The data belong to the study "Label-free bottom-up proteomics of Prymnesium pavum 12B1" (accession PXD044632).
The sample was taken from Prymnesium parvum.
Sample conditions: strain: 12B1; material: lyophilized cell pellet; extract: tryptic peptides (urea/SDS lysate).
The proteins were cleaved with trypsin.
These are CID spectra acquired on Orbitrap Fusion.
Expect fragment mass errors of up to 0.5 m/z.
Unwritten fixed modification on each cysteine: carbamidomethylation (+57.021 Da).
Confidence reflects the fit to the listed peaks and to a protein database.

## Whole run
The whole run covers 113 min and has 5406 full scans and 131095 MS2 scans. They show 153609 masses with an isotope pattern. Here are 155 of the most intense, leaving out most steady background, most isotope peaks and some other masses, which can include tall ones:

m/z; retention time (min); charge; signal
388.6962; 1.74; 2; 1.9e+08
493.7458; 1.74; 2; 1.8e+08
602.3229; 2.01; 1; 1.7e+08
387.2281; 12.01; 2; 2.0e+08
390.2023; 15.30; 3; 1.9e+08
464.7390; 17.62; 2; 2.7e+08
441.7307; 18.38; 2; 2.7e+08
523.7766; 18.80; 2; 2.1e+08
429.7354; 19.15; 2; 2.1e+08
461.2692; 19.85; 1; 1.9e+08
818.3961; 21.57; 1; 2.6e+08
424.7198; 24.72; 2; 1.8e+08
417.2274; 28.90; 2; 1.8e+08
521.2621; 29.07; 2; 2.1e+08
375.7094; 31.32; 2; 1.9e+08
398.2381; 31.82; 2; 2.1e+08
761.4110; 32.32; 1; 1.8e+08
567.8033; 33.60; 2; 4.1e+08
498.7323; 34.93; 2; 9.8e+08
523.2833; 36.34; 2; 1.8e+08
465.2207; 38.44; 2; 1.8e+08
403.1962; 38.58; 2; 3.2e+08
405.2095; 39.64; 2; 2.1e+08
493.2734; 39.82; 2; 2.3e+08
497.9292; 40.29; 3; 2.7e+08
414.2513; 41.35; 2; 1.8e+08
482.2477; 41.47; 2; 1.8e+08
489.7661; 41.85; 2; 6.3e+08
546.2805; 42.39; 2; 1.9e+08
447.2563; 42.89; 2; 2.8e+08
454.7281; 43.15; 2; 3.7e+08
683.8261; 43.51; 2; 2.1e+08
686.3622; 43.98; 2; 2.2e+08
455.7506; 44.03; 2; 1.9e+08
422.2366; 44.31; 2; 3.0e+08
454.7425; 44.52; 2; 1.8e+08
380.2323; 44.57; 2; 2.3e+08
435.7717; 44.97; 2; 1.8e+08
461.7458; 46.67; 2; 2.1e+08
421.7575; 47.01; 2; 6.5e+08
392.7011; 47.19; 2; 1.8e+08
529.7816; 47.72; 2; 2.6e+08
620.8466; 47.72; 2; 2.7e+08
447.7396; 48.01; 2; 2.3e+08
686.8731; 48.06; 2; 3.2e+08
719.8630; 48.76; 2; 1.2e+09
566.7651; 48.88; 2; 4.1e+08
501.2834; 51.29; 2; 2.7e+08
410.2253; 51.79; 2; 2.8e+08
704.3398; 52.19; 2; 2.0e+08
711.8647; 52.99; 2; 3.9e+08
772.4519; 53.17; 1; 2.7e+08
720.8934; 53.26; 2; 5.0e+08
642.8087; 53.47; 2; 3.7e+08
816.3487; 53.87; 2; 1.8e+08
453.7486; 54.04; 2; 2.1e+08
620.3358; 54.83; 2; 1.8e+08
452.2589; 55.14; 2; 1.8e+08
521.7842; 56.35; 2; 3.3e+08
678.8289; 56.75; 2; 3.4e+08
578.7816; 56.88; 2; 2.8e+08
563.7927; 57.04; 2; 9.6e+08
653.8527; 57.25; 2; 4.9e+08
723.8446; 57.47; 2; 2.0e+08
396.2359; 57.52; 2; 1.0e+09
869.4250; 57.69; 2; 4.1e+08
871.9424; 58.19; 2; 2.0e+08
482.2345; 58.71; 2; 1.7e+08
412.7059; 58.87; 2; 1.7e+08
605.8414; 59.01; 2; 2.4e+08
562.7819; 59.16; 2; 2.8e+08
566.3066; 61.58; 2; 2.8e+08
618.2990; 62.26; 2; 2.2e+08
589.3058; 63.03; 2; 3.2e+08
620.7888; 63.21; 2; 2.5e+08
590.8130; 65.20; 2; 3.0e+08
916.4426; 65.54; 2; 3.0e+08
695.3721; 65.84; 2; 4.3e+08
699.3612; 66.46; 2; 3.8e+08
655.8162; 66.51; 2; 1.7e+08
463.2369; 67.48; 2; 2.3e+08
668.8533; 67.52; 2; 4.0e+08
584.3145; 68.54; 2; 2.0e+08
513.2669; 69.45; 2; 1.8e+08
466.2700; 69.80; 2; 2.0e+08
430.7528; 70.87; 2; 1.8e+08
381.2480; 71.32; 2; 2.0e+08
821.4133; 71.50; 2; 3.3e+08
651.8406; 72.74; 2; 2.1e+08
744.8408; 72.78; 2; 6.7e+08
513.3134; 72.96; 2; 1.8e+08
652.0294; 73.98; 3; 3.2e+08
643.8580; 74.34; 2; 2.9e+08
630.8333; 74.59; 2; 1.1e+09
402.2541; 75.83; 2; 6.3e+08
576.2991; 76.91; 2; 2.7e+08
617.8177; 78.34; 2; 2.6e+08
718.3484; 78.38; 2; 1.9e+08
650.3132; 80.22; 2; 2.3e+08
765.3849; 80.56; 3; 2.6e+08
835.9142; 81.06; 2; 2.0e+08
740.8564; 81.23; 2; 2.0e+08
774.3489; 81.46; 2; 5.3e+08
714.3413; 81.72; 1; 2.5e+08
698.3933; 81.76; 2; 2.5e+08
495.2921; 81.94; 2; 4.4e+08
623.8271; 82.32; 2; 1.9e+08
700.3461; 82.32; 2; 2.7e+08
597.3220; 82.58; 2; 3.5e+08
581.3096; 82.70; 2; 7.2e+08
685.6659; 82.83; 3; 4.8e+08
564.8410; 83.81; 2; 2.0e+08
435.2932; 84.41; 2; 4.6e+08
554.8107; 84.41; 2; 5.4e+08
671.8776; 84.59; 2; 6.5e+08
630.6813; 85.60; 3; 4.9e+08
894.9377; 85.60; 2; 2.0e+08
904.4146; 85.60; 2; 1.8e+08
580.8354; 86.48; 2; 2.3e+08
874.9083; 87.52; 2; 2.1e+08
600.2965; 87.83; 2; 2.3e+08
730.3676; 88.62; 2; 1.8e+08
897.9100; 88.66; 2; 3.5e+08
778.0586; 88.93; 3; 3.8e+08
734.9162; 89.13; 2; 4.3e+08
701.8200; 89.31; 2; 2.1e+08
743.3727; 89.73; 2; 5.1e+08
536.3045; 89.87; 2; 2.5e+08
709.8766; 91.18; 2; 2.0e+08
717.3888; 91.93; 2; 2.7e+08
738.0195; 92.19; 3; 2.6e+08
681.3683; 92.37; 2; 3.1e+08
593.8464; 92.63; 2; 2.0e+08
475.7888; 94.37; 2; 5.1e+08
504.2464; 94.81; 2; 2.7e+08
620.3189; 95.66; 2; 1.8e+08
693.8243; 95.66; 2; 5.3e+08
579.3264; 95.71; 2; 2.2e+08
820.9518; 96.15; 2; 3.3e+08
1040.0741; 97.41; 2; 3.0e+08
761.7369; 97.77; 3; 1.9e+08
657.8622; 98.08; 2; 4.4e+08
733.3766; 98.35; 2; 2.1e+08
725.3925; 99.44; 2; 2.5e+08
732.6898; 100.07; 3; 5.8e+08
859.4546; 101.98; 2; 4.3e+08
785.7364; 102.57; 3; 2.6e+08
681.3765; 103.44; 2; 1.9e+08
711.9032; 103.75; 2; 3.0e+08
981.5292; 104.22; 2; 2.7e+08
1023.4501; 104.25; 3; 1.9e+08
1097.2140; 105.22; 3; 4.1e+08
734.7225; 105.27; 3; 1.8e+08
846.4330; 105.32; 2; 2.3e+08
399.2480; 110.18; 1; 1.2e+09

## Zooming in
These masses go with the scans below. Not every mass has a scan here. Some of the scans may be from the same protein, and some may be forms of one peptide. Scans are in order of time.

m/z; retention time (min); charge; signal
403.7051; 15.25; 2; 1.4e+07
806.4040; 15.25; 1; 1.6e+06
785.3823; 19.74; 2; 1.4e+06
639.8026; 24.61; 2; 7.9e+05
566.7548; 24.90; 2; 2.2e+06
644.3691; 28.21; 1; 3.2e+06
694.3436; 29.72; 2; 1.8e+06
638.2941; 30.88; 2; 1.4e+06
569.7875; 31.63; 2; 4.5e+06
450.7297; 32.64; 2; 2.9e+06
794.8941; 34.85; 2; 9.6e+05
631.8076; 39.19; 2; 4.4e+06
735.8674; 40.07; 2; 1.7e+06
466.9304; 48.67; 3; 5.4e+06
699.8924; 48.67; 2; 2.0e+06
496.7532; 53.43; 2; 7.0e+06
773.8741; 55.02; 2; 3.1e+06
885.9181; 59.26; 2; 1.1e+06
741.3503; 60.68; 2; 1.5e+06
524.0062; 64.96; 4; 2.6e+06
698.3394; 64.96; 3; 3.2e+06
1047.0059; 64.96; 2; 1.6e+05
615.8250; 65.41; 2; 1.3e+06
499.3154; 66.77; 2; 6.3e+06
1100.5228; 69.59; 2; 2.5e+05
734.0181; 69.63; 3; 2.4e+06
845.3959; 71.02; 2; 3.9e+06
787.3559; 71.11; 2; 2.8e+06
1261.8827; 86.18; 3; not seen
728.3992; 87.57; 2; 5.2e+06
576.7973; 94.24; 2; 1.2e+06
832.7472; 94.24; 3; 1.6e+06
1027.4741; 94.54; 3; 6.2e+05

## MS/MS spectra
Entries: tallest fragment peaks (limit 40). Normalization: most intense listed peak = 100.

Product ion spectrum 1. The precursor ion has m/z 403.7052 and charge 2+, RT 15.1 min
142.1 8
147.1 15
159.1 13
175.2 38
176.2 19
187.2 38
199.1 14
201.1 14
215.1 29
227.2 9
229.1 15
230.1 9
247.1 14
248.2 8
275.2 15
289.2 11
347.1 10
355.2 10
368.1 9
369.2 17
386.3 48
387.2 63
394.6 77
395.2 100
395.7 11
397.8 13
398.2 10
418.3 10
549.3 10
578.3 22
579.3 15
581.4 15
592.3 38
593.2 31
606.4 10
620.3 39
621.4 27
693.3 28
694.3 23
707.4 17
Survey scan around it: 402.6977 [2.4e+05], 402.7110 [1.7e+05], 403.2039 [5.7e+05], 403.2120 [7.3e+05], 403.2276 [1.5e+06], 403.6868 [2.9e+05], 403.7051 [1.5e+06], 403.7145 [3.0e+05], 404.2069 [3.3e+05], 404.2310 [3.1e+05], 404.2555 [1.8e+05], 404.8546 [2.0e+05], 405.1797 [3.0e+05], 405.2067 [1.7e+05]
Likeliest peptide: VSAAMAEK (confidence 0.95)
From: UMP-CMP kinase (AB1Y20_013630, A0AB34IH69)
Interpreted peaks: 147.1: y1, 159.1: a2, 187.2: b2, 275.2: y5^2, 347.1: y3, 395.2: precursor-H2O^2, 549.3: y5, 620.3: y6, 707.4: y7

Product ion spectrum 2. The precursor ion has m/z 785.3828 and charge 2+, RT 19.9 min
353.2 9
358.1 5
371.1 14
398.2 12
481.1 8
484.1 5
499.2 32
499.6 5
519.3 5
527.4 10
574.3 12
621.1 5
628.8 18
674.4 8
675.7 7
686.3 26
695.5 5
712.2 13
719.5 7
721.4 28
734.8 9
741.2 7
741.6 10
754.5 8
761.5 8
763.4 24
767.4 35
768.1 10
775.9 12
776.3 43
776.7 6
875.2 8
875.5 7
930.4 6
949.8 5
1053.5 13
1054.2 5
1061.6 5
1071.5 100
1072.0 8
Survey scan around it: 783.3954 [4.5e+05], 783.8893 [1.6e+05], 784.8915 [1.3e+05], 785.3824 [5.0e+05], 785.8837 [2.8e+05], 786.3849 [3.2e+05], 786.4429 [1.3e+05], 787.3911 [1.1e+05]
Likeliest peptide: TPDGKPVNSFGHGEK (confidence 0.99)
From: inorganic diphosphatase (AB1Y20_007923, A0AB34IS95)
Interpreted peaks: 353.2: b4-H2O, 371.1: b4, 481.1: b5-H2O, 499.2: b5, 527.4: y5, 628.8: y12^2, 674.4: y6, 686.3: y13^2, 695.5: b7, 734.8: y14^2, 761.5: y7, 776.3: precursor-H2O^2, 875.5: y8, 1053.5: y10-H2O, 1071.5: y10

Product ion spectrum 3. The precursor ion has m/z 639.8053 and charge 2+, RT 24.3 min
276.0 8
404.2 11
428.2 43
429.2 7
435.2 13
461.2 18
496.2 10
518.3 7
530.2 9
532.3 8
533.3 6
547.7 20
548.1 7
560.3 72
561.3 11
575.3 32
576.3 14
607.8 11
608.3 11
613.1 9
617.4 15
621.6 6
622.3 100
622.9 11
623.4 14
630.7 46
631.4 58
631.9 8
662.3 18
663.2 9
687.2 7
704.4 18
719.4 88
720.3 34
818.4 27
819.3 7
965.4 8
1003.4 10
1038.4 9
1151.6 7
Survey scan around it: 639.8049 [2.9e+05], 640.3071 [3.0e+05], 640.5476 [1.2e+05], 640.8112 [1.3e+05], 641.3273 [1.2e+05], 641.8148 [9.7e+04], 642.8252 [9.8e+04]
Likeliest peptide: AIEM(ox)VGSGNGATR (confidence 0.99)
From: peptidylprolyl isomerase (AB1Y20_008117, A0AB34IUI5)
Interpreted peaks: 276.0: y2, 404.2: y4, 461.2: b4, 518.3: y5, 532.3: a5, 547.7: y11^2, 560.3: b5, 561.3: b5 iso1, 575.3: y6, 576.3: y6 iso1, 617.4: b6, 630.7: precursor-H2O^2, 662.3: y7, 663.2: y7 iso1, 687.2: b7-NH3, 704.4: b7, 719.4: y8, 720.3: y8 iso1, 818.4: y9, 819.3: y9 iso1, 965.4: y10, 1003.4: b11

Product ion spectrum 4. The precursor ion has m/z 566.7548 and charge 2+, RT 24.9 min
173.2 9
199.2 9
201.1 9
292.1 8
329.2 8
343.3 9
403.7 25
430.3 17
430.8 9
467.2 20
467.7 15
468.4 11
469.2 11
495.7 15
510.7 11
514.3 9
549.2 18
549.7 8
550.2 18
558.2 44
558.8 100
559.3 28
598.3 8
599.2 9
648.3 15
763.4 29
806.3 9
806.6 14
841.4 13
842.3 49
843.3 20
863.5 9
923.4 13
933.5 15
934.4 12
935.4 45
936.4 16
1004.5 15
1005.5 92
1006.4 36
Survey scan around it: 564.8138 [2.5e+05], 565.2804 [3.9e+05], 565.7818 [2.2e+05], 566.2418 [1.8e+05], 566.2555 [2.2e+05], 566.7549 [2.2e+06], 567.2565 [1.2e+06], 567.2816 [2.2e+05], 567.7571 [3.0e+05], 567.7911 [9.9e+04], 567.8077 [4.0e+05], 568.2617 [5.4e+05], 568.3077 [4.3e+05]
Likeliest peptide: KYNEEYMR (confidence 0.90)
From: dolichyl-diphosphooligosaccharide--protein glycotransferase (AB1Y20_013171, A0AB34IKS8)
Interpreted peaks: 292.1: b2, 469.2: y3, 558.2: precursor-H2O^2, 598.3: y4, 841.4: y6, 1004.5: y7

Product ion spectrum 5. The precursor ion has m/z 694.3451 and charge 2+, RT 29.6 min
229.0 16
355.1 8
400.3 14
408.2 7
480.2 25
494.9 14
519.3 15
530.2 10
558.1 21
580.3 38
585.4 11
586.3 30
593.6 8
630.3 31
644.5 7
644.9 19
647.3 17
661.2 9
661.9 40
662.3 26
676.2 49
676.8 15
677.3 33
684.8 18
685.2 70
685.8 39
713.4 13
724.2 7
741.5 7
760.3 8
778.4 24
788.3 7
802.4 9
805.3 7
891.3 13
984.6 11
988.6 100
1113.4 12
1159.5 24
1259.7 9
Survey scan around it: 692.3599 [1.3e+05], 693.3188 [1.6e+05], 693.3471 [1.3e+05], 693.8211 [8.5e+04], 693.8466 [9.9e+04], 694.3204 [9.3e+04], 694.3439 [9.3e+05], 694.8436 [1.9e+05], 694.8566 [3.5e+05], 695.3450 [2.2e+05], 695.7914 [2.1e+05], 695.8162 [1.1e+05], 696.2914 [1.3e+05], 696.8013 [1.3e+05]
Likeliest peptide: VEGNPIMQDEKK (confidence 0.99)
From: inorganic diphosphatase (AB1Y20_007923, A0AB34IS95)
Interpreted peaks: 229.0: b2, 400.3: b4, 480.2: b5-NH3, 494.9: y8^2, 519.3: y4, 580.3: y10^2, 644.9: y11^2, 647.3: y5, 685.2: precursor-H2O^2, 724.2: b7-NH3, 741.5: b7, 760.3: y6-H2O, 778.4: y6, 891.3: y7, 988.6: y8, 1113.4: b10, 1159.5: y10

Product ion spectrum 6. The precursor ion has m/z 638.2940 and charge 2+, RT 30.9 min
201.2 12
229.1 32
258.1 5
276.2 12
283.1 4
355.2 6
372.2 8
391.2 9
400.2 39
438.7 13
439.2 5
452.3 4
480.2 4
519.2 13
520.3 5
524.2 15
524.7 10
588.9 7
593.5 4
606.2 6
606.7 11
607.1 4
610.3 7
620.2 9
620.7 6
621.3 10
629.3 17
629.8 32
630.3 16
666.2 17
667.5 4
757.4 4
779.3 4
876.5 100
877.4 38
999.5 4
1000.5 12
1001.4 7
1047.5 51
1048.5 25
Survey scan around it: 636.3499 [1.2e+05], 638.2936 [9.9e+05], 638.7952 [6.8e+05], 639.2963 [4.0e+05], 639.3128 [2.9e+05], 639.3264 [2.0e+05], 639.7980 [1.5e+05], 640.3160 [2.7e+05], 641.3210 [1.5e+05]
Compared with scan 5, the neutral mass is about 112.10 Da lighter. Shared peaks include that scan's b2 and b4. Shifted by that mass, divided by the ion's charge: that scan's y6 to 666.2 (y5 here), y7 to 779.3 (y6 here), y8 to 876.5 (y7 here), y8^2 to 438.7 (y7^2 here), y10 to 1047.5 (y9 here).
Likeliest peptide: VEGNPIM(ox)QDEK (confidence 0.99)
From: inorganic diphosphatase (AB1Y20_007923, A0AB34IS95)
Interpreted peaks: 201.2: a2, 229.1: b2, 276.2: y2, 372.2: a4, 391.2: y3, 400.2: b4, 438.7: y7^2, 480.2: b5-NH3, 519.2: y4, 520.3: y4 iso1, 524.2: y9^2, 588.9: y10^2, 593.5: b6-NH3, 610.3: b6, 629.3: precursor-H2O^2, 666.2: y5, 757.4: b7, 779.3: y6, 876.5: y7, 877.4: y7 iso1, 1000.5: b9, 1001.4: b9 iso1, 1047.5: y9, 1048.5: y9 iso1

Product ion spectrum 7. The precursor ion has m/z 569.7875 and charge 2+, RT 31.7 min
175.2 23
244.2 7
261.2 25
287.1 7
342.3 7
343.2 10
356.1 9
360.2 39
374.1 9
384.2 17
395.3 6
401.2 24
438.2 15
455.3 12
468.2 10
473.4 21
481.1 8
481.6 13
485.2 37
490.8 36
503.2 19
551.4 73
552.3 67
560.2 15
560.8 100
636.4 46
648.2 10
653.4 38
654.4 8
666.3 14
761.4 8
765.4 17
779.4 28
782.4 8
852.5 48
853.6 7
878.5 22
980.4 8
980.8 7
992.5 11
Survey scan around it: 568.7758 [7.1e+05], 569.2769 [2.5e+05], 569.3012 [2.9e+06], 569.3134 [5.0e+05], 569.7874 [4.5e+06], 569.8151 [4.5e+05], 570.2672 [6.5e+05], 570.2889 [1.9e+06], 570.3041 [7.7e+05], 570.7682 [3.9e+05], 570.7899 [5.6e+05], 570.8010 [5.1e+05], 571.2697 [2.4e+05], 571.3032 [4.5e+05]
Likeliest peptide: GTQSEYIVNK (confidence 0.99)
From: UMP-CMP kinase (AB1Y20_013630, A0AB34IH69)
Interpreted peaks: 244.2: y2-NH3, 261.2: y2, 287.1: b3, 342.3: y3-H2O, 343.2: y3-NH3, 356.1: b4-H2O, 360.2: y3, 374.1: b4, 455.3: y4-H2O, 473.4: y4, 485.2: b5-H2O, 490.8: y8^2, 503.2: b5, 560.8: precursor-H2O^2, 636.4: y5, 648.2: b6-H2O, 666.3: b6, 761.4: b7-H2O, 765.4: y6, 779.4: b7, 852.5: y7, 853.6: y7 iso1, 878.5: b8, 980.4: y8, 992.5: b9

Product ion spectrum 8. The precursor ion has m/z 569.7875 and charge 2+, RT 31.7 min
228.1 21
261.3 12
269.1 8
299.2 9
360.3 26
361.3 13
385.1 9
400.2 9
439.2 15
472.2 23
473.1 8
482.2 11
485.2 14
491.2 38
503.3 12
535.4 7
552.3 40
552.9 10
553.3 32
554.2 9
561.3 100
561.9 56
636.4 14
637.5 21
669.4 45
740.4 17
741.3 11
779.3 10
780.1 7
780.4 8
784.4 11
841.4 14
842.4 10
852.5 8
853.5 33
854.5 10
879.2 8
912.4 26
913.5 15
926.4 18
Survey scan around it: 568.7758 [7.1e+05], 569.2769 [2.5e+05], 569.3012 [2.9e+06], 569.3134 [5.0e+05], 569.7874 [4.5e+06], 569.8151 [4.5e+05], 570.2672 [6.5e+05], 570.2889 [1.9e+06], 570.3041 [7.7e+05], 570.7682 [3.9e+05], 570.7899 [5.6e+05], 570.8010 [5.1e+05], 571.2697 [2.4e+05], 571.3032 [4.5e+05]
Same precursor as scan 7 and at about the same time. Shared peaks include that scan's b5, b7, y2, y3, y5, y7 and y8^2.
Likeliest peptide: GTQSEYIVNK (confidence 0.99)
From: UMP-CMP kinase (AB1Y20_013630, A0AB34IH69)
Interpreted peaks: 261.3: y2, 269.1: b3-H2O, 360.3: y3, 485.2: b5-H2O, 491.2: y8^2, 503.3: b5, 636.4: y5, 779.3: b7, 852.5: y7

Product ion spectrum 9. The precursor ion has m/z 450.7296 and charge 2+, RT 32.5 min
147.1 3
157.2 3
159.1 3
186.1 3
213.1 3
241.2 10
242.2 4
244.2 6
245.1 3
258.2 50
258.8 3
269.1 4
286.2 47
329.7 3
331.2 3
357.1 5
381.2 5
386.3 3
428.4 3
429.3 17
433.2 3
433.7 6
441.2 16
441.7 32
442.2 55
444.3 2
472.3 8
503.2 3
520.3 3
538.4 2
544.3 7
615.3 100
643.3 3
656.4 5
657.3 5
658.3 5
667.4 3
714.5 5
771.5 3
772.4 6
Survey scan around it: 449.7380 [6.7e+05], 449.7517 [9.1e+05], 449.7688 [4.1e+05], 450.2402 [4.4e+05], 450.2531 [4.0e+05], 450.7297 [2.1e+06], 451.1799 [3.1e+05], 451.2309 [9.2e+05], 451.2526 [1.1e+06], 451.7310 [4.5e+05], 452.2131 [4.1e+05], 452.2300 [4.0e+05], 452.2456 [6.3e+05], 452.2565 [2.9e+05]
Likeliest peptide: WVADPANK (confidence 0.99)
From: dolichyl-diphosphooligosaccharide--protein glycotransferase (AB1Y20_013171, A0AB34IKS8)
Interpreted peaks: 147.1: y1, 244.2: y2-NH3, 258.2: a2, 286.2: b2, 357.1: b3, 429.3: y4, 442.2: precursor-H2O^2, 472.3: b4, 544.3: y5, 615.3: y6, 714.5: y7

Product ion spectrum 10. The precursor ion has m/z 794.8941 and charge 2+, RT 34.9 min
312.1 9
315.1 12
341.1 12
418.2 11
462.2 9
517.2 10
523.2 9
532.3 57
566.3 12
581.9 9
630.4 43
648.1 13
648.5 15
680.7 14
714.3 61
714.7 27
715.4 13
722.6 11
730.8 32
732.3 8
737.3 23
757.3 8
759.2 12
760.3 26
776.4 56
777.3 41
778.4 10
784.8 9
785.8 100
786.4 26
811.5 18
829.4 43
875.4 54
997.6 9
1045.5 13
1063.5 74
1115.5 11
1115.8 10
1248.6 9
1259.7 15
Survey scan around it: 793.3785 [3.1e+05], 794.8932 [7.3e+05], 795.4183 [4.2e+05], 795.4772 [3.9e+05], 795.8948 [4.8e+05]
Likeliest peptide: unknown

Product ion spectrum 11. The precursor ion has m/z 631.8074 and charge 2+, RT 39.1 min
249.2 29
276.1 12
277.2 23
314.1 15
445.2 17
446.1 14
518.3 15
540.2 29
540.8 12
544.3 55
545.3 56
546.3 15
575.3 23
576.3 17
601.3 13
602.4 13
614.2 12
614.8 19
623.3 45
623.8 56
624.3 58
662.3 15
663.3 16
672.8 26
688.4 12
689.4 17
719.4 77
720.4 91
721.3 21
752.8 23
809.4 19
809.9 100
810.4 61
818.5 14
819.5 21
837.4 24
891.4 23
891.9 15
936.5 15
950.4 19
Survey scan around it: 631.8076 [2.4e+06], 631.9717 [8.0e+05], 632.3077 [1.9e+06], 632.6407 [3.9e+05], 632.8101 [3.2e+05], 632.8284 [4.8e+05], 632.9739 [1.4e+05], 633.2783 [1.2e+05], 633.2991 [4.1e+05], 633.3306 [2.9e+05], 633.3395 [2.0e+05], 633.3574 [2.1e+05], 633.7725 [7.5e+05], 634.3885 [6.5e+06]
Compared with scan 3, this peptide measures about 16.00 Da lighter. Recurring here: scan 3's y2, y5, y6, y7, y8 and y9. Shifted by that mass: that scan's b4 to 445.2, b5 to 544.3, b6 to 601.3, b7 to 688.4.
Likeliest peptide: AIEMVGSGNGATR (confidence 0.99)
From: peptidylprolyl isomerase (AB1Y20_008117, A0AB34IUI5)
Interpreted peaks: 276.1: y2, 314.1: b3, 445.2: b4, 518.3: y5, 544.3: b5, 575.3: y6, 601.3: b6, 623.3: precursor-H2O^2, 662.3: y7, 688.4: b7, 719.4: y8, 818.5: y9

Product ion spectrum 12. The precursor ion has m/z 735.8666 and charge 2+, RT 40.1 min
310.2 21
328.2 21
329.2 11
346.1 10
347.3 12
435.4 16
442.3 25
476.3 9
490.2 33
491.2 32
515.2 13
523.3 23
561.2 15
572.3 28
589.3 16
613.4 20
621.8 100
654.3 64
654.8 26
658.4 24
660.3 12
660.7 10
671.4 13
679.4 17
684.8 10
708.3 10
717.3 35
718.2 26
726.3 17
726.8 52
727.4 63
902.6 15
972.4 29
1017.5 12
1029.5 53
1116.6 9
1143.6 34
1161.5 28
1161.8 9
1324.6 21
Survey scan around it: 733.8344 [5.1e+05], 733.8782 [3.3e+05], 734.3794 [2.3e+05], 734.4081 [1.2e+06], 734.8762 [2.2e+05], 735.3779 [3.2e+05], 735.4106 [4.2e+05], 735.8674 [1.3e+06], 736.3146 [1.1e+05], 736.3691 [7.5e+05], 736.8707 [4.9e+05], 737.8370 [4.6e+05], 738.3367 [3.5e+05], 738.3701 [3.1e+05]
Likeliest peptide: IDVNGPNTHNVYK (confidence 0.99)
From: Glutathione peroxidase (AB1Y20_011710, A0AB34IIY4)
Interpreted peaks: 310.2: y2 or b3-H2O, 328.2: b3, 442.3: b4, 515.2: y9^2, 523.3: y4, 572.3: y10^2 or b11-H2O^2, 621.8: y11^2, 660.3: y5, 679.4: y12^2, 726.8: precursor-H2O^2, 972.4: y8, 1029.5: y9, 1143.6: y10, 1161.5: b11, 1324.6: b12

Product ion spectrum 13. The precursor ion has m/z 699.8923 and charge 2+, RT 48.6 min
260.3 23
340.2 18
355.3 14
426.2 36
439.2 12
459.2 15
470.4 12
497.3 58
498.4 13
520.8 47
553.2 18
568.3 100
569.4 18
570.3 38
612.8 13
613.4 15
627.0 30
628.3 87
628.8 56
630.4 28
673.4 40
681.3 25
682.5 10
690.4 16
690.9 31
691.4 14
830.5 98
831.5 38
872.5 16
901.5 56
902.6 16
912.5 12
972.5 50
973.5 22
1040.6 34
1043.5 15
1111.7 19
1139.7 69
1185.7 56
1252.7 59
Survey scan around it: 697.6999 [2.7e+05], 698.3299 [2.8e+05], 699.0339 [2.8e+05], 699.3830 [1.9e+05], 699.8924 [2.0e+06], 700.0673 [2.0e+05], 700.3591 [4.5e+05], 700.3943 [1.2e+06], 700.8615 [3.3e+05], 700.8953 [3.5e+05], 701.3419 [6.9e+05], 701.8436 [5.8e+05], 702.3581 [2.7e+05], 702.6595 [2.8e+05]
Likeliest peptide: GRPATFAPNQVIK (confidence 0.99)
From: peptidylprolyl isomerase (AB1Y20_008117, A0AB34IUI5)
Interpreted peaks: 260.3: y2, 470.4: y4-NH3, 520.8: b10^2, 570.3: b11^2, 613.4: b6-NH3, 627.0: b12^2, 630.4: b6, 690.9: precursor-H2O^2, 912.5: b9, 1040.6: b10, 1111.7: a11, 1139.7: b11, 1185.7: y11, 1252.7: b12

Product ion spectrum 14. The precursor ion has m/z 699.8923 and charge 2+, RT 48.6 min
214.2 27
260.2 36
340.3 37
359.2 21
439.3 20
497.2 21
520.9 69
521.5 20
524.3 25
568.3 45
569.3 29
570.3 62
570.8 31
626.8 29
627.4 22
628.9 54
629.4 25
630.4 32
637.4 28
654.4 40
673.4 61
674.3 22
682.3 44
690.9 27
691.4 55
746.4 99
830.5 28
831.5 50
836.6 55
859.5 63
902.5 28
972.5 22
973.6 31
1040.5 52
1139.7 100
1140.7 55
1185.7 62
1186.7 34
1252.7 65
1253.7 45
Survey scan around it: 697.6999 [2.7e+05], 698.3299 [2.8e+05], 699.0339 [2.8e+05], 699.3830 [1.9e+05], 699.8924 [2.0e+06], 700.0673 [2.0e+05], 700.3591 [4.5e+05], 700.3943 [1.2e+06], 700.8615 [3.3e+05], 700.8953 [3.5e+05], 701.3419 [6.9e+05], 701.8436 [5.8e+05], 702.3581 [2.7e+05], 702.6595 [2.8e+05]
The same precursor as scan 13 and at about the same time. The peaks in common include scan 13's b6, b10, b10^2, b11, b11^2, b12, y2 and y11.
Likeliest peptide: GRPATFAPNQVIK (confidence 0.90)
From: peptidylprolyl isomerase (AB1Y20_008117, A0AB34IUI5)
Interpreted peaks: 214.2: b2, 260.2: y2, 359.2: y3, 520.9: b10^2, 570.3: b11^2, 630.4: b6, 690.9: precursor-H2O^2, 1040.5: b10, 1139.7: b11, 1140.7: b11 iso1, 1185.7: y11, 1186.7: y11 iso1, 1252.7: b12, 1253.7: b12 iso1

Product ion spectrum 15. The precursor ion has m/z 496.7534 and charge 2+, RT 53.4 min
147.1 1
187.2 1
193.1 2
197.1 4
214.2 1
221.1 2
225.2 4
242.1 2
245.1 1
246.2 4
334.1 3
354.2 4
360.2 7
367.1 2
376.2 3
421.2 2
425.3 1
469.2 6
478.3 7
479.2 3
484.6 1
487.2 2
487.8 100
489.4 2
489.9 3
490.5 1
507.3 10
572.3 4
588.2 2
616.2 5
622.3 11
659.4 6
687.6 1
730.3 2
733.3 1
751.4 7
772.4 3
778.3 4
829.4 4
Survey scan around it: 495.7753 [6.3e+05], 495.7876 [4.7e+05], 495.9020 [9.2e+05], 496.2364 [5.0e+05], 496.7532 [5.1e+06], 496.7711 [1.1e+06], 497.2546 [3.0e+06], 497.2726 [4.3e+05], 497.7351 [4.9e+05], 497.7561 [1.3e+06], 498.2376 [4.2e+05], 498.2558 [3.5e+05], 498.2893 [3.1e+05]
Likeliest peptide: QLEDFNVK (confidence 0.99)
From: dolichyl-diphosphooligosaccharide--protein glycotransferase (AB1Y20_013171, A0AB34IKS8)
Interpreted peaks: 147.1: y1, 214.2: a2, 225.2: b2-NH3, 242.1: b2, 246.2: y2, 354.2: b3-NH3, 360.2: y3, 376.2: y6^2, 469.2: b4-NH3, 487.8: precursor-H2O^2, 507.3: y4, 616.2: b5-NH3, 622.3: y5, 751.4: y6, 829.4: b7-NH3

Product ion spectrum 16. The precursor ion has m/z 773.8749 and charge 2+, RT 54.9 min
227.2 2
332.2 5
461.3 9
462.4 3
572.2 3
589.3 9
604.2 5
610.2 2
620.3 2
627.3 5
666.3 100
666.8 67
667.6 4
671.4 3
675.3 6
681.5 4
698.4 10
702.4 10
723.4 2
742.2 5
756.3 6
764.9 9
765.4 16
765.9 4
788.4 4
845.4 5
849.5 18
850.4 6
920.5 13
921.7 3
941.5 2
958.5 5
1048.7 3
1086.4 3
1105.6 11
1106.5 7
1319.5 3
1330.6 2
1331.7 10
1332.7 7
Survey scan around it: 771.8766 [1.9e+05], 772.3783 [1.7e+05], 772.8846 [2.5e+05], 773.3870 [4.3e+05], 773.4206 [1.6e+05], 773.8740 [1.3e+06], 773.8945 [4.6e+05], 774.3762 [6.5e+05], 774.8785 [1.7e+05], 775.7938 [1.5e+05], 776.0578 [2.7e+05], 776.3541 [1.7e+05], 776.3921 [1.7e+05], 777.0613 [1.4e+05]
Likeliest peptide: TNPEGQAFLQENAK (confidence 0.99)
From: peptidylprolyl isomerase (AB1Y20_008117, A0AB34IUI5)
Interpreted peaks: 332.2: y3, 461.3: y4, 462.4: y4 iso1, 572.2: y5-NH3, 589.3: y5, 610.2: b6-NH3, 627.3: b6, 666.3: y12^2, 698.4: b7, 702.4: y6, 723.4: y13^2, 764.9: precursor-H2O^2, 845.4: b8, 849.5: y7, 850.4: y7 iso1, 920.5: y8, 921.7: y8 iso1, 941.5: b9-NH3, 958.5: b9, 1048.7: y9, 1086.4: b10, 1105.6: y10, 1106.5: y10 iso1, 1331.7: y12, 1332.7: y12 iso1

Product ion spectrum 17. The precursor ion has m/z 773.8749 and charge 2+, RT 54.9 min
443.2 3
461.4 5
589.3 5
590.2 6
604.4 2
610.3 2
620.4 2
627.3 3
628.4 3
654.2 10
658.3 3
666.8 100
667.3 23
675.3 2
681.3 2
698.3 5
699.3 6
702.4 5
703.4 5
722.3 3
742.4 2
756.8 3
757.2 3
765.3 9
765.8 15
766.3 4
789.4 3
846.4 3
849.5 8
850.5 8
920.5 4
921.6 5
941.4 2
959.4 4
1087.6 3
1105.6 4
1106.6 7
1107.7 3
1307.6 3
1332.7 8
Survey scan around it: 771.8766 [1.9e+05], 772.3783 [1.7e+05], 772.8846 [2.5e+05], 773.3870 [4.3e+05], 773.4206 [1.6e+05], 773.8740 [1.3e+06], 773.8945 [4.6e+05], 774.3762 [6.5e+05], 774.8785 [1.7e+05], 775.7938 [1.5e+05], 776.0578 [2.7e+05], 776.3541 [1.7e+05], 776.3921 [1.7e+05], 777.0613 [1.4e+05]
The same precursor as scan 16 and at about the same time. Shared peaks include scan 16's b7, y4, y5, y6, y7, y8, y10 and y12^2.
Likeliest peptide: TNPEGQAFLQENAK (confidence 0.99)
From: peptidylprolyl isomerase (AB1Y20_008117, A0AB34IUI5)
Interpreted peaks: 443.2: y4-H2O, 461.4: y4, 589.3: y5, 610.3: b6-NH3, 627.3: b6, 666.8: y12^2, 681.3: b7-NH3, 698.3: b7, 702.4: y6, 765.8: precursor-NH3^2, 849.5: y7, 920.5: y8, 941.4: b9-NH3, 1087.6: y10-H2O, 1105.6: y10

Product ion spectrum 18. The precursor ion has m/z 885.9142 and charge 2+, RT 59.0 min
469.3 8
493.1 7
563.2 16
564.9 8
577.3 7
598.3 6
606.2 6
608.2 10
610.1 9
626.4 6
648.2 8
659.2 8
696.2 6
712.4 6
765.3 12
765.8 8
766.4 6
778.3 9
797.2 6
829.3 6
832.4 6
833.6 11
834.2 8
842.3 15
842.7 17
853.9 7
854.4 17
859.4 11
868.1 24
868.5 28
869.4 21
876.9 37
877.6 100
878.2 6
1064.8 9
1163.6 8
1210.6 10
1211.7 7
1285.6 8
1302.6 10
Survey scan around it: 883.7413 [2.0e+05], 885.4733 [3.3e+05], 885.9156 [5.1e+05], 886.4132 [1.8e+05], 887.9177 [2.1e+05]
Likeliest peptide: QLEDFNVKQDEYSR (confidence 0.55)
From: dolichyl-diphosphooligosaccharide--protein glycotransferase (AB1Y20_013171, A0AB34IKS8), if the peptide is right
Interpreted peaks: 469.3: b4-NH3, 765.3: y12^2, 797.2: y6, 829.3: b7-NH3, 876.9: precursor-H2O^2, 1285.6: y10

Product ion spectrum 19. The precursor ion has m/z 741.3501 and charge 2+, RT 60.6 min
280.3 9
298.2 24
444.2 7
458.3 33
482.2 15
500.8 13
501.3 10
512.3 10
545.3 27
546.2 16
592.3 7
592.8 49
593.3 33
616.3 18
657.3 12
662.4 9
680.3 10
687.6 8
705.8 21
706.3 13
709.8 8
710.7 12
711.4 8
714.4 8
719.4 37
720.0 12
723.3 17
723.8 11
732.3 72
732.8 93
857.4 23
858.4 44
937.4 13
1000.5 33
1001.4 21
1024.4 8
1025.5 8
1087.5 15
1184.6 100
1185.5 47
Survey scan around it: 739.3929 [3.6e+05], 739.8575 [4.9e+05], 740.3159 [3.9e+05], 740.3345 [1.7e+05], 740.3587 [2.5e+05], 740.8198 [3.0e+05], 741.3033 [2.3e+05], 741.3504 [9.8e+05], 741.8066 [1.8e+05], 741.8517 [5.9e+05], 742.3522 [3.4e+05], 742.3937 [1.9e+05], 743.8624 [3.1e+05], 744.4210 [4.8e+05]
Likeliest peptide: APEPSPSEAASPWR (confidence 0.99)
From: Major facilitator superfamily (MFS) profile domain-containing protein (AB1Y20_019370, A0AB34JUV3)
Interpreted peaks: 298.2: b3, 458.3: y3, 482.2: b5, 500.8: y9^2, 545.3: y4, 592.8: y11^2, 616.3: y5, 657.3: y12^2, 687.6: y6, 705.8: y13^2, 732.8: precursor-H2O^2, 937.4: b10, 1000.5: y9, 1001.4: y9 iso1, 1024.4: b11, 1087.5: y10, 1184.6: y11, 1185.5: y11 iso1

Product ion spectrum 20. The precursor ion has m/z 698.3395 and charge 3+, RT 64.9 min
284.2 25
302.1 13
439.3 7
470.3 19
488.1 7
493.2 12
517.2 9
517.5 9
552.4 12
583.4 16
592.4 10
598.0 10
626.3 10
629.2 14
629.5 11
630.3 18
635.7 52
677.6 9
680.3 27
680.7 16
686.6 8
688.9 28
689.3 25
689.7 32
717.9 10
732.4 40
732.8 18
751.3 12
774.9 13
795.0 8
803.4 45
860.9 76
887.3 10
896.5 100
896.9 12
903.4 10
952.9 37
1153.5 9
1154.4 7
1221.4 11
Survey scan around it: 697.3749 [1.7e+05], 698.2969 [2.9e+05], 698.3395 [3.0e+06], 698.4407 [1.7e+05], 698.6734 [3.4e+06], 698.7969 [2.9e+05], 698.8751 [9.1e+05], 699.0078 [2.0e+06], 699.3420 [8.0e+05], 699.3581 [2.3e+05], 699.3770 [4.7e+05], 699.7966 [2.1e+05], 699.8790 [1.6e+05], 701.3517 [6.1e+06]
Likeliest peptide: TSIADGNTWNHEHIATLGR (confidence 0.99)
From: dolichyl-diphosphooligosaccharide--protein glycotransferase (AB1Y20_013171, A0AB34IKS8)
Interpreted peaks: 284.2: b3-H2O, 302.1: b3, 439.3: y11-H2O^3, 470.3: b5-H2O, 488.1: b5, 517.5: y9^2 or y5, 598.0: y16^3, 630.3: y6, 635.7: y17^3, 717.9: y12^2, 732.4: b13^2, 774.9: y13^2, 803.4: y14^2, 860.9: y15^2, 887.3: y16-H2O^2, 896.5: y8, 896.9: y16^2, 952.9: y17^2

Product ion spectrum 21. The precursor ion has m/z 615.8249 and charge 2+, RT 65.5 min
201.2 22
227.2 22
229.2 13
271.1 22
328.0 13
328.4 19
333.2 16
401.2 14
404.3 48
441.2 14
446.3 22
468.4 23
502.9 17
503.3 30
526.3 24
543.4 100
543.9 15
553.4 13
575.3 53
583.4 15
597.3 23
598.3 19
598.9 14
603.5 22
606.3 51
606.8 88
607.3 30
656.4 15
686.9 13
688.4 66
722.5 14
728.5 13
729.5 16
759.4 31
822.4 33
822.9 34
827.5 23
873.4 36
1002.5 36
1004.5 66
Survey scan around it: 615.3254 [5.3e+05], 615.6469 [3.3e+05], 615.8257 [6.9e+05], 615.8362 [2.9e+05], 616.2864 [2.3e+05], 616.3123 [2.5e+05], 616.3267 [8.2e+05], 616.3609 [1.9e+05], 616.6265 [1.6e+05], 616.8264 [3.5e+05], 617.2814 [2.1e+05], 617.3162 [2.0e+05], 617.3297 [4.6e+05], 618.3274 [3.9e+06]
Likeliest peptide: LLMNAIEANGGK (confidence 0.99)
From: UMP-CMP kinase (AB1Y20_013630, A0AB34IH69)
Interpreted peaks: 227.2: b2, 446.3: y5, 502.9: y10^2, 526.3: b5-NH3, 543.4: b5, 575.3: y6, 606.8: precursor-H2O^2, 656.4: b6, 688.4: y7, 759.4: y8, 873.4: y9, 1004.5: y10

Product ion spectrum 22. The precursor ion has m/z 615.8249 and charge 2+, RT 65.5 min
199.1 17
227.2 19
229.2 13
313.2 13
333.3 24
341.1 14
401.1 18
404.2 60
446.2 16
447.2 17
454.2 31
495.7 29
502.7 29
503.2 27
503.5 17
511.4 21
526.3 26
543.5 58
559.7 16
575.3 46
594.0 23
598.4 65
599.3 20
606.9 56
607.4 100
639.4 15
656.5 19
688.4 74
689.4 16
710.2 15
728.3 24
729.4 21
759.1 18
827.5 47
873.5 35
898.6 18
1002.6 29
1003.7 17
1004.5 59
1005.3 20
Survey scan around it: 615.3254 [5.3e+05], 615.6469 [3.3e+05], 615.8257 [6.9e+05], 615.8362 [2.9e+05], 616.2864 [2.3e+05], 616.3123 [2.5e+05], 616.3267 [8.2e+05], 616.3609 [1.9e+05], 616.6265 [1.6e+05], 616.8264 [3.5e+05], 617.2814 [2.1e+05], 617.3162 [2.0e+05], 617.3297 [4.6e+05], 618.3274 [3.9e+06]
Same precursor as scan 21 and at about the same time. Shared peaks include that scan's b2, b5, b6, y5, y6, y7, y9 and y10.
Likeliest peptide: LLMNAIEANGGK (confidence 0.99)
From: UMP-CMP kinase (AB1Y20_013630, A0AB34IH69)
Interpreted peaks: 199.1: a2, 227.2: b2, 446.2: y5, 454.2: b4-H2O, 526.3: b5-NH3, 543.5: b5, 575.3: y6, 606.9: precursor-H2O^2, 639.4: b6-NH3, 656.5: b6, 688.4: y7, 689.4: y7 iso1, 873.5: y9, 1004.5: y10, 1005.3: y10 iso1

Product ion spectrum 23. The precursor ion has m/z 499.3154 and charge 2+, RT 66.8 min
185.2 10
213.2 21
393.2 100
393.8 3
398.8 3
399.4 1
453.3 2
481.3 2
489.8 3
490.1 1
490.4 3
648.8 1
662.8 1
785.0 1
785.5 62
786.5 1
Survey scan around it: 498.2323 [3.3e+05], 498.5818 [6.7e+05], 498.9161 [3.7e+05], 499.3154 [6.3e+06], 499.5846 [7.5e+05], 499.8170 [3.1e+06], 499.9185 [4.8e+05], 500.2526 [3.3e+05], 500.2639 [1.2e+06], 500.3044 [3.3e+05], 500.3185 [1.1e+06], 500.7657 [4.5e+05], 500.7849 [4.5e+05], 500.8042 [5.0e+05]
Likeliest peptide: IVPVEITVK (confidence 0.60)
From: UMP-CMP kinase (AB1Y20_013630, A0AB34IH69), if the peptide is right
Interpreted peaks: 185.2: a2, 213.2: b2, 393.2: y7^2, 490.4: precursor-H2O^2, 785.5: y7, 786.5: y7 iso1

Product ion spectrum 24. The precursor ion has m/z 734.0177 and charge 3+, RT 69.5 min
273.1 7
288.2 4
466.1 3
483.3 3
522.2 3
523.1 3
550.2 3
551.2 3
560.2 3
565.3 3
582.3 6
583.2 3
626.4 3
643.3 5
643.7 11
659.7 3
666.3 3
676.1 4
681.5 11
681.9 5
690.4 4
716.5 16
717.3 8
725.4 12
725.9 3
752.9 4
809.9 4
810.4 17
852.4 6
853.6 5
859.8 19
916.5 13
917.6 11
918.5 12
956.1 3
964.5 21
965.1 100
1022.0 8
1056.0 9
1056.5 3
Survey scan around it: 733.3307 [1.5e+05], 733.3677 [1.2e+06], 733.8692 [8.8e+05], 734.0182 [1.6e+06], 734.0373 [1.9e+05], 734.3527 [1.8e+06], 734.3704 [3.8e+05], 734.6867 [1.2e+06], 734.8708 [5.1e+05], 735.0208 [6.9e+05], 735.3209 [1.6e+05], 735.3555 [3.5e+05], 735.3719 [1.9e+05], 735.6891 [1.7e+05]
Likeliest peptide: TGNPLVDSVAEHQPGSTEAYK (confidence 0.90)
From: dolichyl-diphosphooligosaccharide--protein glycotransferase (AB1Y20_013171, A0AB34IKS8)
Interpreted peaks: 273.1: b3, 483.3: b5, 565.3: b6-NH3, 582.3: b6, 583.2: b6 iso1, 643.7: y18^3, 681.5: y19^3 or y6-NH3, 809.9: y15^2, 852.4: y8, 859.8: y16^2, 964.5: y18^2, 1022.0: y19^2

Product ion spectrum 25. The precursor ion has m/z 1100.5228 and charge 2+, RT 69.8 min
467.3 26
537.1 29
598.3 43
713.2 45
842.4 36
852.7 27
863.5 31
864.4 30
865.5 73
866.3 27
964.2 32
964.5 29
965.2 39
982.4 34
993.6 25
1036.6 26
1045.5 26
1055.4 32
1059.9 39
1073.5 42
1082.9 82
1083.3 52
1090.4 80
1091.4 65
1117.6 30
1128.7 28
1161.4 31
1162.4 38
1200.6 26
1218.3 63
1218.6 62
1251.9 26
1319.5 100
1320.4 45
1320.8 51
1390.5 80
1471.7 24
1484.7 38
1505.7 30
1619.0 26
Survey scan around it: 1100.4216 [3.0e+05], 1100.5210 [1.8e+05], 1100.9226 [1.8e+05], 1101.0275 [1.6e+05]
Likeliest peptide: TGNPLVDSVAEHQPGSTEAYK (confidence 0.60)
From: dolichyl-diphosphooligosaccharide--protein glycotransferase (AB1Y20_013171, A0AB34IKS8), if the peptide is right
Interpreted peaks: 852.7: y8, 865.5: b9-H2O, 964.5: y18^2, 1083.3: b11, 1117.6: y10, 1484.7: b15-H2O

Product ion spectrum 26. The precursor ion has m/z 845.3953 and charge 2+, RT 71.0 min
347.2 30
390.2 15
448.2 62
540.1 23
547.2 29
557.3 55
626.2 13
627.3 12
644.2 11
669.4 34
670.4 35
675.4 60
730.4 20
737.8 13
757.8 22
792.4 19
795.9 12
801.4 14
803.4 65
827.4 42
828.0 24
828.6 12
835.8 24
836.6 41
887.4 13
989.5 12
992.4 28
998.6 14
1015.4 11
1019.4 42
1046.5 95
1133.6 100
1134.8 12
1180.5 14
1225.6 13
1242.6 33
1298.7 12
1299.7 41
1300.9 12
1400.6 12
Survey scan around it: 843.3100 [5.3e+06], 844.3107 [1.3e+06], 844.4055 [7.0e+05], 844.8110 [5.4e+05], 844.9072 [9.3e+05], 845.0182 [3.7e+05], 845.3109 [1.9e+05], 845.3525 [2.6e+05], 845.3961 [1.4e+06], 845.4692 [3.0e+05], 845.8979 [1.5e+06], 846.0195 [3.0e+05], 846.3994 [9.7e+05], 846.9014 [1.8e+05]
Likeliest peptide: NTNNLSGWQQVTGDR (confidence 0.99)
From: UMP-CMP kinase (AB1Y20_013630, A0AB34IH69)
Interpreted peaks: 347.2: y3, 448.2: y4, 540.1: b5-NH3, 547.2: y5, 557.3: b5, 626.2: b6-H2O, 644.2: b6, 675.4: y6, 737.8: y13^2, 803.4: y7, 836.6: precursor-H2O^2, 887.4: b8, 989.5: y8, 1015.4: b9, 1046.5: y9, 1133.6: y10, 1225.6: b11-NH3, 1242.6: b11, 1400.6: b13

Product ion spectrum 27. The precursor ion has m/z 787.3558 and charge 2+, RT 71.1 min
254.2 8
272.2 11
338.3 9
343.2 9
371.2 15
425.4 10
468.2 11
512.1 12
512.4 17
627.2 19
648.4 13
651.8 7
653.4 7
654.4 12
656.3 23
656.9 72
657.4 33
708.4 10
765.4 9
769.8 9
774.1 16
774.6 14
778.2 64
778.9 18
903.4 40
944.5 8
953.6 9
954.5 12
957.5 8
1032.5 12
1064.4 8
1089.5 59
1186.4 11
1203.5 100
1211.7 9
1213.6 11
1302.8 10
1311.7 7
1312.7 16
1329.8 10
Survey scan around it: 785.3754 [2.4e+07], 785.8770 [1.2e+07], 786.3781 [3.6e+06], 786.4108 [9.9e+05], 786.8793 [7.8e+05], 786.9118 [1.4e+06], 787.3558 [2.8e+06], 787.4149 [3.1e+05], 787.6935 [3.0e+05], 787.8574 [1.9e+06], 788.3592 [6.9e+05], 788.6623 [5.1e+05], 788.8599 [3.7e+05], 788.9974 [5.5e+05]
Likeliest peptide: GTLVNGEEFDSSYR (confidence 0.99)
From: peptidylprolyl isomerase (AB1Y20_008117, A0AB34IUI5)
Interpreted peaks: 254.2: b3-H2O, 272.2: b3, 338.3: y2, 343.2: a4, 371.2: b4, 425.4: y3, 468.2: b5-NH3, 512.4: y4, 627.2: y5, 651.8: y11^2, 653.4: b7-H2O, 654.4: b7-NH3, 708.4: y12^2, 774.1: y6, 778.2: precursor-H2O^2, 903.4: y7, 1032.5: y8, 1089.5: y9, 1186.4: y10-NH3, 1203.5: y10, 1302.8: y11

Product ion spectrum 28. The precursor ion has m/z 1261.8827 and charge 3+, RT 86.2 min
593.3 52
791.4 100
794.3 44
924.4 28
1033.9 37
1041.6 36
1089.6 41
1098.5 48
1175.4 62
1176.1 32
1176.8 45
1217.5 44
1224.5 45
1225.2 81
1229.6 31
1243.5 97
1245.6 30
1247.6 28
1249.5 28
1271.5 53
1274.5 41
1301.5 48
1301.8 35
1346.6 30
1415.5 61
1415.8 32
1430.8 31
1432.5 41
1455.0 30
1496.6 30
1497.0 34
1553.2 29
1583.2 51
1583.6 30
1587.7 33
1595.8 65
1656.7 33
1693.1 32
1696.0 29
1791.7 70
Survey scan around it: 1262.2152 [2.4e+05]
Likeliest peptide: IGNSVFPGHCSDPTCSQFGFTAGGPNGGGQPTPM(ox)MAK at M+1 (confidence 0.50); or IGNSVFPGHCSDPTCSQFGFTAGGPNGGGQPTPMM(ox)AK at M+1 (confidence 0.35)
The site of the modification is ambiguous.
From: dolichyl-diphosphooligosaccharide--protein glycotransferase (AB1Y20_013171, A0AB34IKS8)
Interpreted peaks, assuming the first: 593.3: y5, 791.4: y7, 794.3: y17^2, 1033.9: y21^2, 1098.5: b20^2, 1247.6: y25-H2O^2, 1271.5: b12, 1301.5: y13, 1415.5: y15, 1432.5: b29^2, 1497.0: b30^2, 1583.2: y31^2, 1587.7: y17, 1595.8: b32^2, 1656.7: y32^2, 1791.7: y19

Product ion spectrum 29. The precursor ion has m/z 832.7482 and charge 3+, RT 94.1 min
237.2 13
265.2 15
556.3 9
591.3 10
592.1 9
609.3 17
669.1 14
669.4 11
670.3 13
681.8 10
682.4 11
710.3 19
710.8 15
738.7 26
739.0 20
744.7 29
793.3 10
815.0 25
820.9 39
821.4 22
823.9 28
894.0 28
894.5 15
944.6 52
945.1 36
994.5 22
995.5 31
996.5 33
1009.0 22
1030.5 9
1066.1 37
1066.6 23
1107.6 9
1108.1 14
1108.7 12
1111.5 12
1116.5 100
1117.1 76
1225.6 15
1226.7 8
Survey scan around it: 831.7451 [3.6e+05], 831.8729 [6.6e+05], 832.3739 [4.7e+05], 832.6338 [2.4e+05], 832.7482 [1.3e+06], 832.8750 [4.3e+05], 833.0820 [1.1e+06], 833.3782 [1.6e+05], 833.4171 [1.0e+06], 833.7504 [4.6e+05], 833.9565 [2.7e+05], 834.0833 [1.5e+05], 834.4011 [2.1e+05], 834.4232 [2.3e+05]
Likeliest peptide: TYTNETQPILAYYEQQGLVHK (confidence 0.90)
From: UMP-CMP kinase (AB1Y20_013630, A0AB34IH69)
Interpreted peaks: 237.2: a2, 265.2: b2, 591.3: b5-H2O, 609.3: b5, 682.4: a6, 710.3: b6, 894.0: y15^2, 944.6: y16^2, 1009.0: y17^2, 1030.5: b9-H2O, 1066.1: y18^2, 1116.5: y19^2

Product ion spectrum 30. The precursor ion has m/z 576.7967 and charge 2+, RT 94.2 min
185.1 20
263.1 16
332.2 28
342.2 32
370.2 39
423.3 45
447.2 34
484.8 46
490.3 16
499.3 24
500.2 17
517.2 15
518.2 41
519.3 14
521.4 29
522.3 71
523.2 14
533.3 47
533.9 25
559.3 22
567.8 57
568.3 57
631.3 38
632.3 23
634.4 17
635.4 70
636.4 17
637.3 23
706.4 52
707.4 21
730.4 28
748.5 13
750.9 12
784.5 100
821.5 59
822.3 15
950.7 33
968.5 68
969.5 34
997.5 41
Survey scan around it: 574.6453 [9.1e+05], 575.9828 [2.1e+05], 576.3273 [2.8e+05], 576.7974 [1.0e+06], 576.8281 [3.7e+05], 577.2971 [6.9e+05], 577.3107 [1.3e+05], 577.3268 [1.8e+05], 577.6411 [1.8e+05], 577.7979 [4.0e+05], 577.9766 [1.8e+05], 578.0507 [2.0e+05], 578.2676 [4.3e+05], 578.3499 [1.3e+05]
Likeliest peptide: SPFDAIVFEK (confidence 0.99)
From: GOLD domain-containing protein (AB1Y20_020880, A0AB34K0M7)
Interpreted peaks: 185.1: b2, 332.2: b3, 423.3: y3, 447.2: b4, 484.8: y8^2, 518.2: b5, 519.3: b5 iso1, 522.3: y4, 523.2: y4 iso1, 533.3: y9^2, 567.8: precursor-H2O^2, 631.3: b6, 635.4: y5, 636.4: y5 iso1, 706.4: y6, 707.4: y6 iso1, 730.4: b7, 821.5: y7, 822.3: y7 iso1, 968.5: y8, 969.5: y8 iso1

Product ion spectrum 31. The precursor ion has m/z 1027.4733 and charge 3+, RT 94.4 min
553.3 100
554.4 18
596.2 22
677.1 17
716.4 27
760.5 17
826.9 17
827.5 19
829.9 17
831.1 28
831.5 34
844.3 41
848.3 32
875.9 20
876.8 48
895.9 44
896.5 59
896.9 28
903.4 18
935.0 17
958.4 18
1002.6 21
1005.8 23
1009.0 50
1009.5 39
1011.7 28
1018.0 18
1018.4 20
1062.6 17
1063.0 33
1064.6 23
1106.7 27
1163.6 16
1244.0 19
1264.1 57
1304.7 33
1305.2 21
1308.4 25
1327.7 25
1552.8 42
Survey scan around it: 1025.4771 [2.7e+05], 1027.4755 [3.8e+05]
Likeliest peptide: WVADPANKVCDAPGSWYCTGQYPPALR at M+1 (confidence 0.90)
From: dolichyl-diphosphooligosaccharide--protein glycotransferase (AB1Y20_013171, A0AB34IKS8)
Interpreted peaks: 553.3: y5, 554.4: y5 iso1, 716.4: y6, 827.5: y7-NH3, 844.3: y7, 876.8: y15^2, 903.4: y16-H2O^2, 1002.6: y9, 1163.6: y20^2, 1264.1: b22^2, 1304.7: y23^2, 1327.7: b12

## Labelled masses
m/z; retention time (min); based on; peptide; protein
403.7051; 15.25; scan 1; VSAAMAEK; UMP-CMP kinase (A0AB34IH69)
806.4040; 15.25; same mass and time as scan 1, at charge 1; VSAAMAEK; UMP-CMP kinase (A0AB34IH69)
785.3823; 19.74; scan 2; TPDGKPVNSFGHGEK; inorganic diphosphatase (A0AB34IS95)
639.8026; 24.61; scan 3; AIEM(ox)VGSGNGATR; peptidylprolyl isomerase (A0AB34IUI5)
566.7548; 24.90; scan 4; KYNEEYMR; dolichyl-diphosphooligosaccharide--protein glycotransferase (A0AB34IKS8)
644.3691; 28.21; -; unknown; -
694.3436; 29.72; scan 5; VEGNPIMQDEKK; inorganic diphosphatase (A0AB34IS95)
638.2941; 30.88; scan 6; VEGNPIM(ox)QDEK; inorganic diphosphatase (A0AB34IS95)
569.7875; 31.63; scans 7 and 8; GTQSEYIVNK; UMP-CMP kinase (A0AB34IH69)
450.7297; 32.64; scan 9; WVADPANK; dolichyl-diphosphooligosaccharide--protein glycotransferase (A0AB34IKS8)
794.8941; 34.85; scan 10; unknown; -
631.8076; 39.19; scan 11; AIEMVGSGNGATR; peptidylprolyl isomerase (A0AB34IUI5)
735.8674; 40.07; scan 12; IDVNGPNTHNVYK; Glutathione peroxidase (A0AB34IIY4)
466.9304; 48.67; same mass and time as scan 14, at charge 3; GRPATFAPNQVIK; peptidylprolyl isomerase (A0AB34IUI5)
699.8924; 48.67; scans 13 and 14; GRPATFAPNQVIK; peptidylprolyl isomerase (A0AB34IUI5)
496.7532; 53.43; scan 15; QLEDFNVK; dolichyl-diphosphooligosaccharide--protein glycotransferase (A0AB34IKS8)
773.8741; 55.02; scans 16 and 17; TNPEGQAFLQENAK; peptidylprolyl isomerase (A0AB34IUI5)
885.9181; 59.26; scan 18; QLEDFNVKQDEYSR (uncertain); dolichyl-diphosphooligosaccharide--protein glycotransferase (A0AB34IKS8), if the peptide is right
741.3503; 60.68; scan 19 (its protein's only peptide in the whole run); APEPSPSEAASPWR; Major facilitator superfamily (MFS) profile domain-containing protein (A0AB34JUV3) (rests on one peptide)
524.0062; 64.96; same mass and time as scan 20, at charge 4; TSIADGNTWNHEHIATLGR; dolichyl-diphosphooligosaccharide--protein glycotransferase (A0AB34IKS8)
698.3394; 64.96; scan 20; TSIADGNTWNHEHIATLGR; dolichyl-diphosphooligosaccharide--protein glycotransferase (A0AB34IKS8)
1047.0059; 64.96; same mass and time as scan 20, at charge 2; TSIADGNTWNHEHIATLGR; dolichyl-diphosphooligosaccharide--protein glycotransferase (A0AB34IKS8)
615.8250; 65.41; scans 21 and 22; LLMNAIEANGGK; UMP-CMP kinase (A0AB34IH69)
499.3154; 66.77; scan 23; IVPVEITVK (uncertain); UMP-CMP kinase (A0AB34IH69), if the peptide is right
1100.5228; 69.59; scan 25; TGNPLVDSVAEHQPGSTEAYK (uncertain); dolichyl-diphosphooligosaccharide--protein glycotransferase (A0AB34IKS8), if the peptide is right
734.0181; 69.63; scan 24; TGNPLVDSVAEHQPGSTEAYK; dolichyl-diphosphooligosaccharide--protein glycotransferase (A0AB34IKS8)
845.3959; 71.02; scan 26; NTNNLSGWQQVTGDR; UMP-CMP kinase (A0AB34IH69)
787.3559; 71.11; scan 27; GTLVNGEEFDSSYR; peptidylprolyl isomerase (A0AB34IUI5)
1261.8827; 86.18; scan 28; IGNSVFPGHCSDPTCSQFGFTAGGPNGGGQPTPM(ox)MAK at M+1 (site uncertain); dolichyl-diphosphooligosaccharide--protein glycotransferase (A0AB34IKS8)
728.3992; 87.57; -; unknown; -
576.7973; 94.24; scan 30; SPFDAIVFEK; GOLD domain-containing protein (A0AB34K0M7)
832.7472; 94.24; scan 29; TYTNETQPILAYYEQQGLVHK; UMP-CMP kinase (A0AB34IH69)
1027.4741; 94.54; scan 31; WVADPANKVCDAPGSWYCTGQYPPALR at M+1; dolichyl-diphosphooligosaccharide--protein glycotransferase (A0AB34IKS8)

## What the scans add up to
- Scans 1, 7, 8, 21, 22, 26 and 29: 5 peptides of UMP-CMP kinase (AB1Y20_013630, A0AB34IH69). These scans cover residues 48-55, 103-112, 156-167, 177-191 and 234-254 of its 342 residues. Scan 23 may belong here too.
- Scans 2, 5 and 6: 3 peptides of inorganic diphosphatase (AB1Y20_007923, A0AB34IS95). These scans cover residues 98-109 and 226-240 of its 276 residues.
- Scans 3, 11, 13, 14, 16, 17 and 27: 4 peptides of peptidylprolyl isomerase (AB1Y20_008117, A0AB34IUI5). These scans cover residues 21-34, 72-85, 87-99 and 352-364 of its 381 residues.
- Scans 4, 9, 15, 20, 24, 28 and 31: 7 peptides of dolichyl-diphosphooligosaccharide--protein glycotransferase (AB1Y20_013171, A0AB34IKS8). These scans cover residues 347-367, 594-612, 652-688, 735-761, 772-779 and 786-793 of its 806 residues. Scans 18 and 25 may belong here too.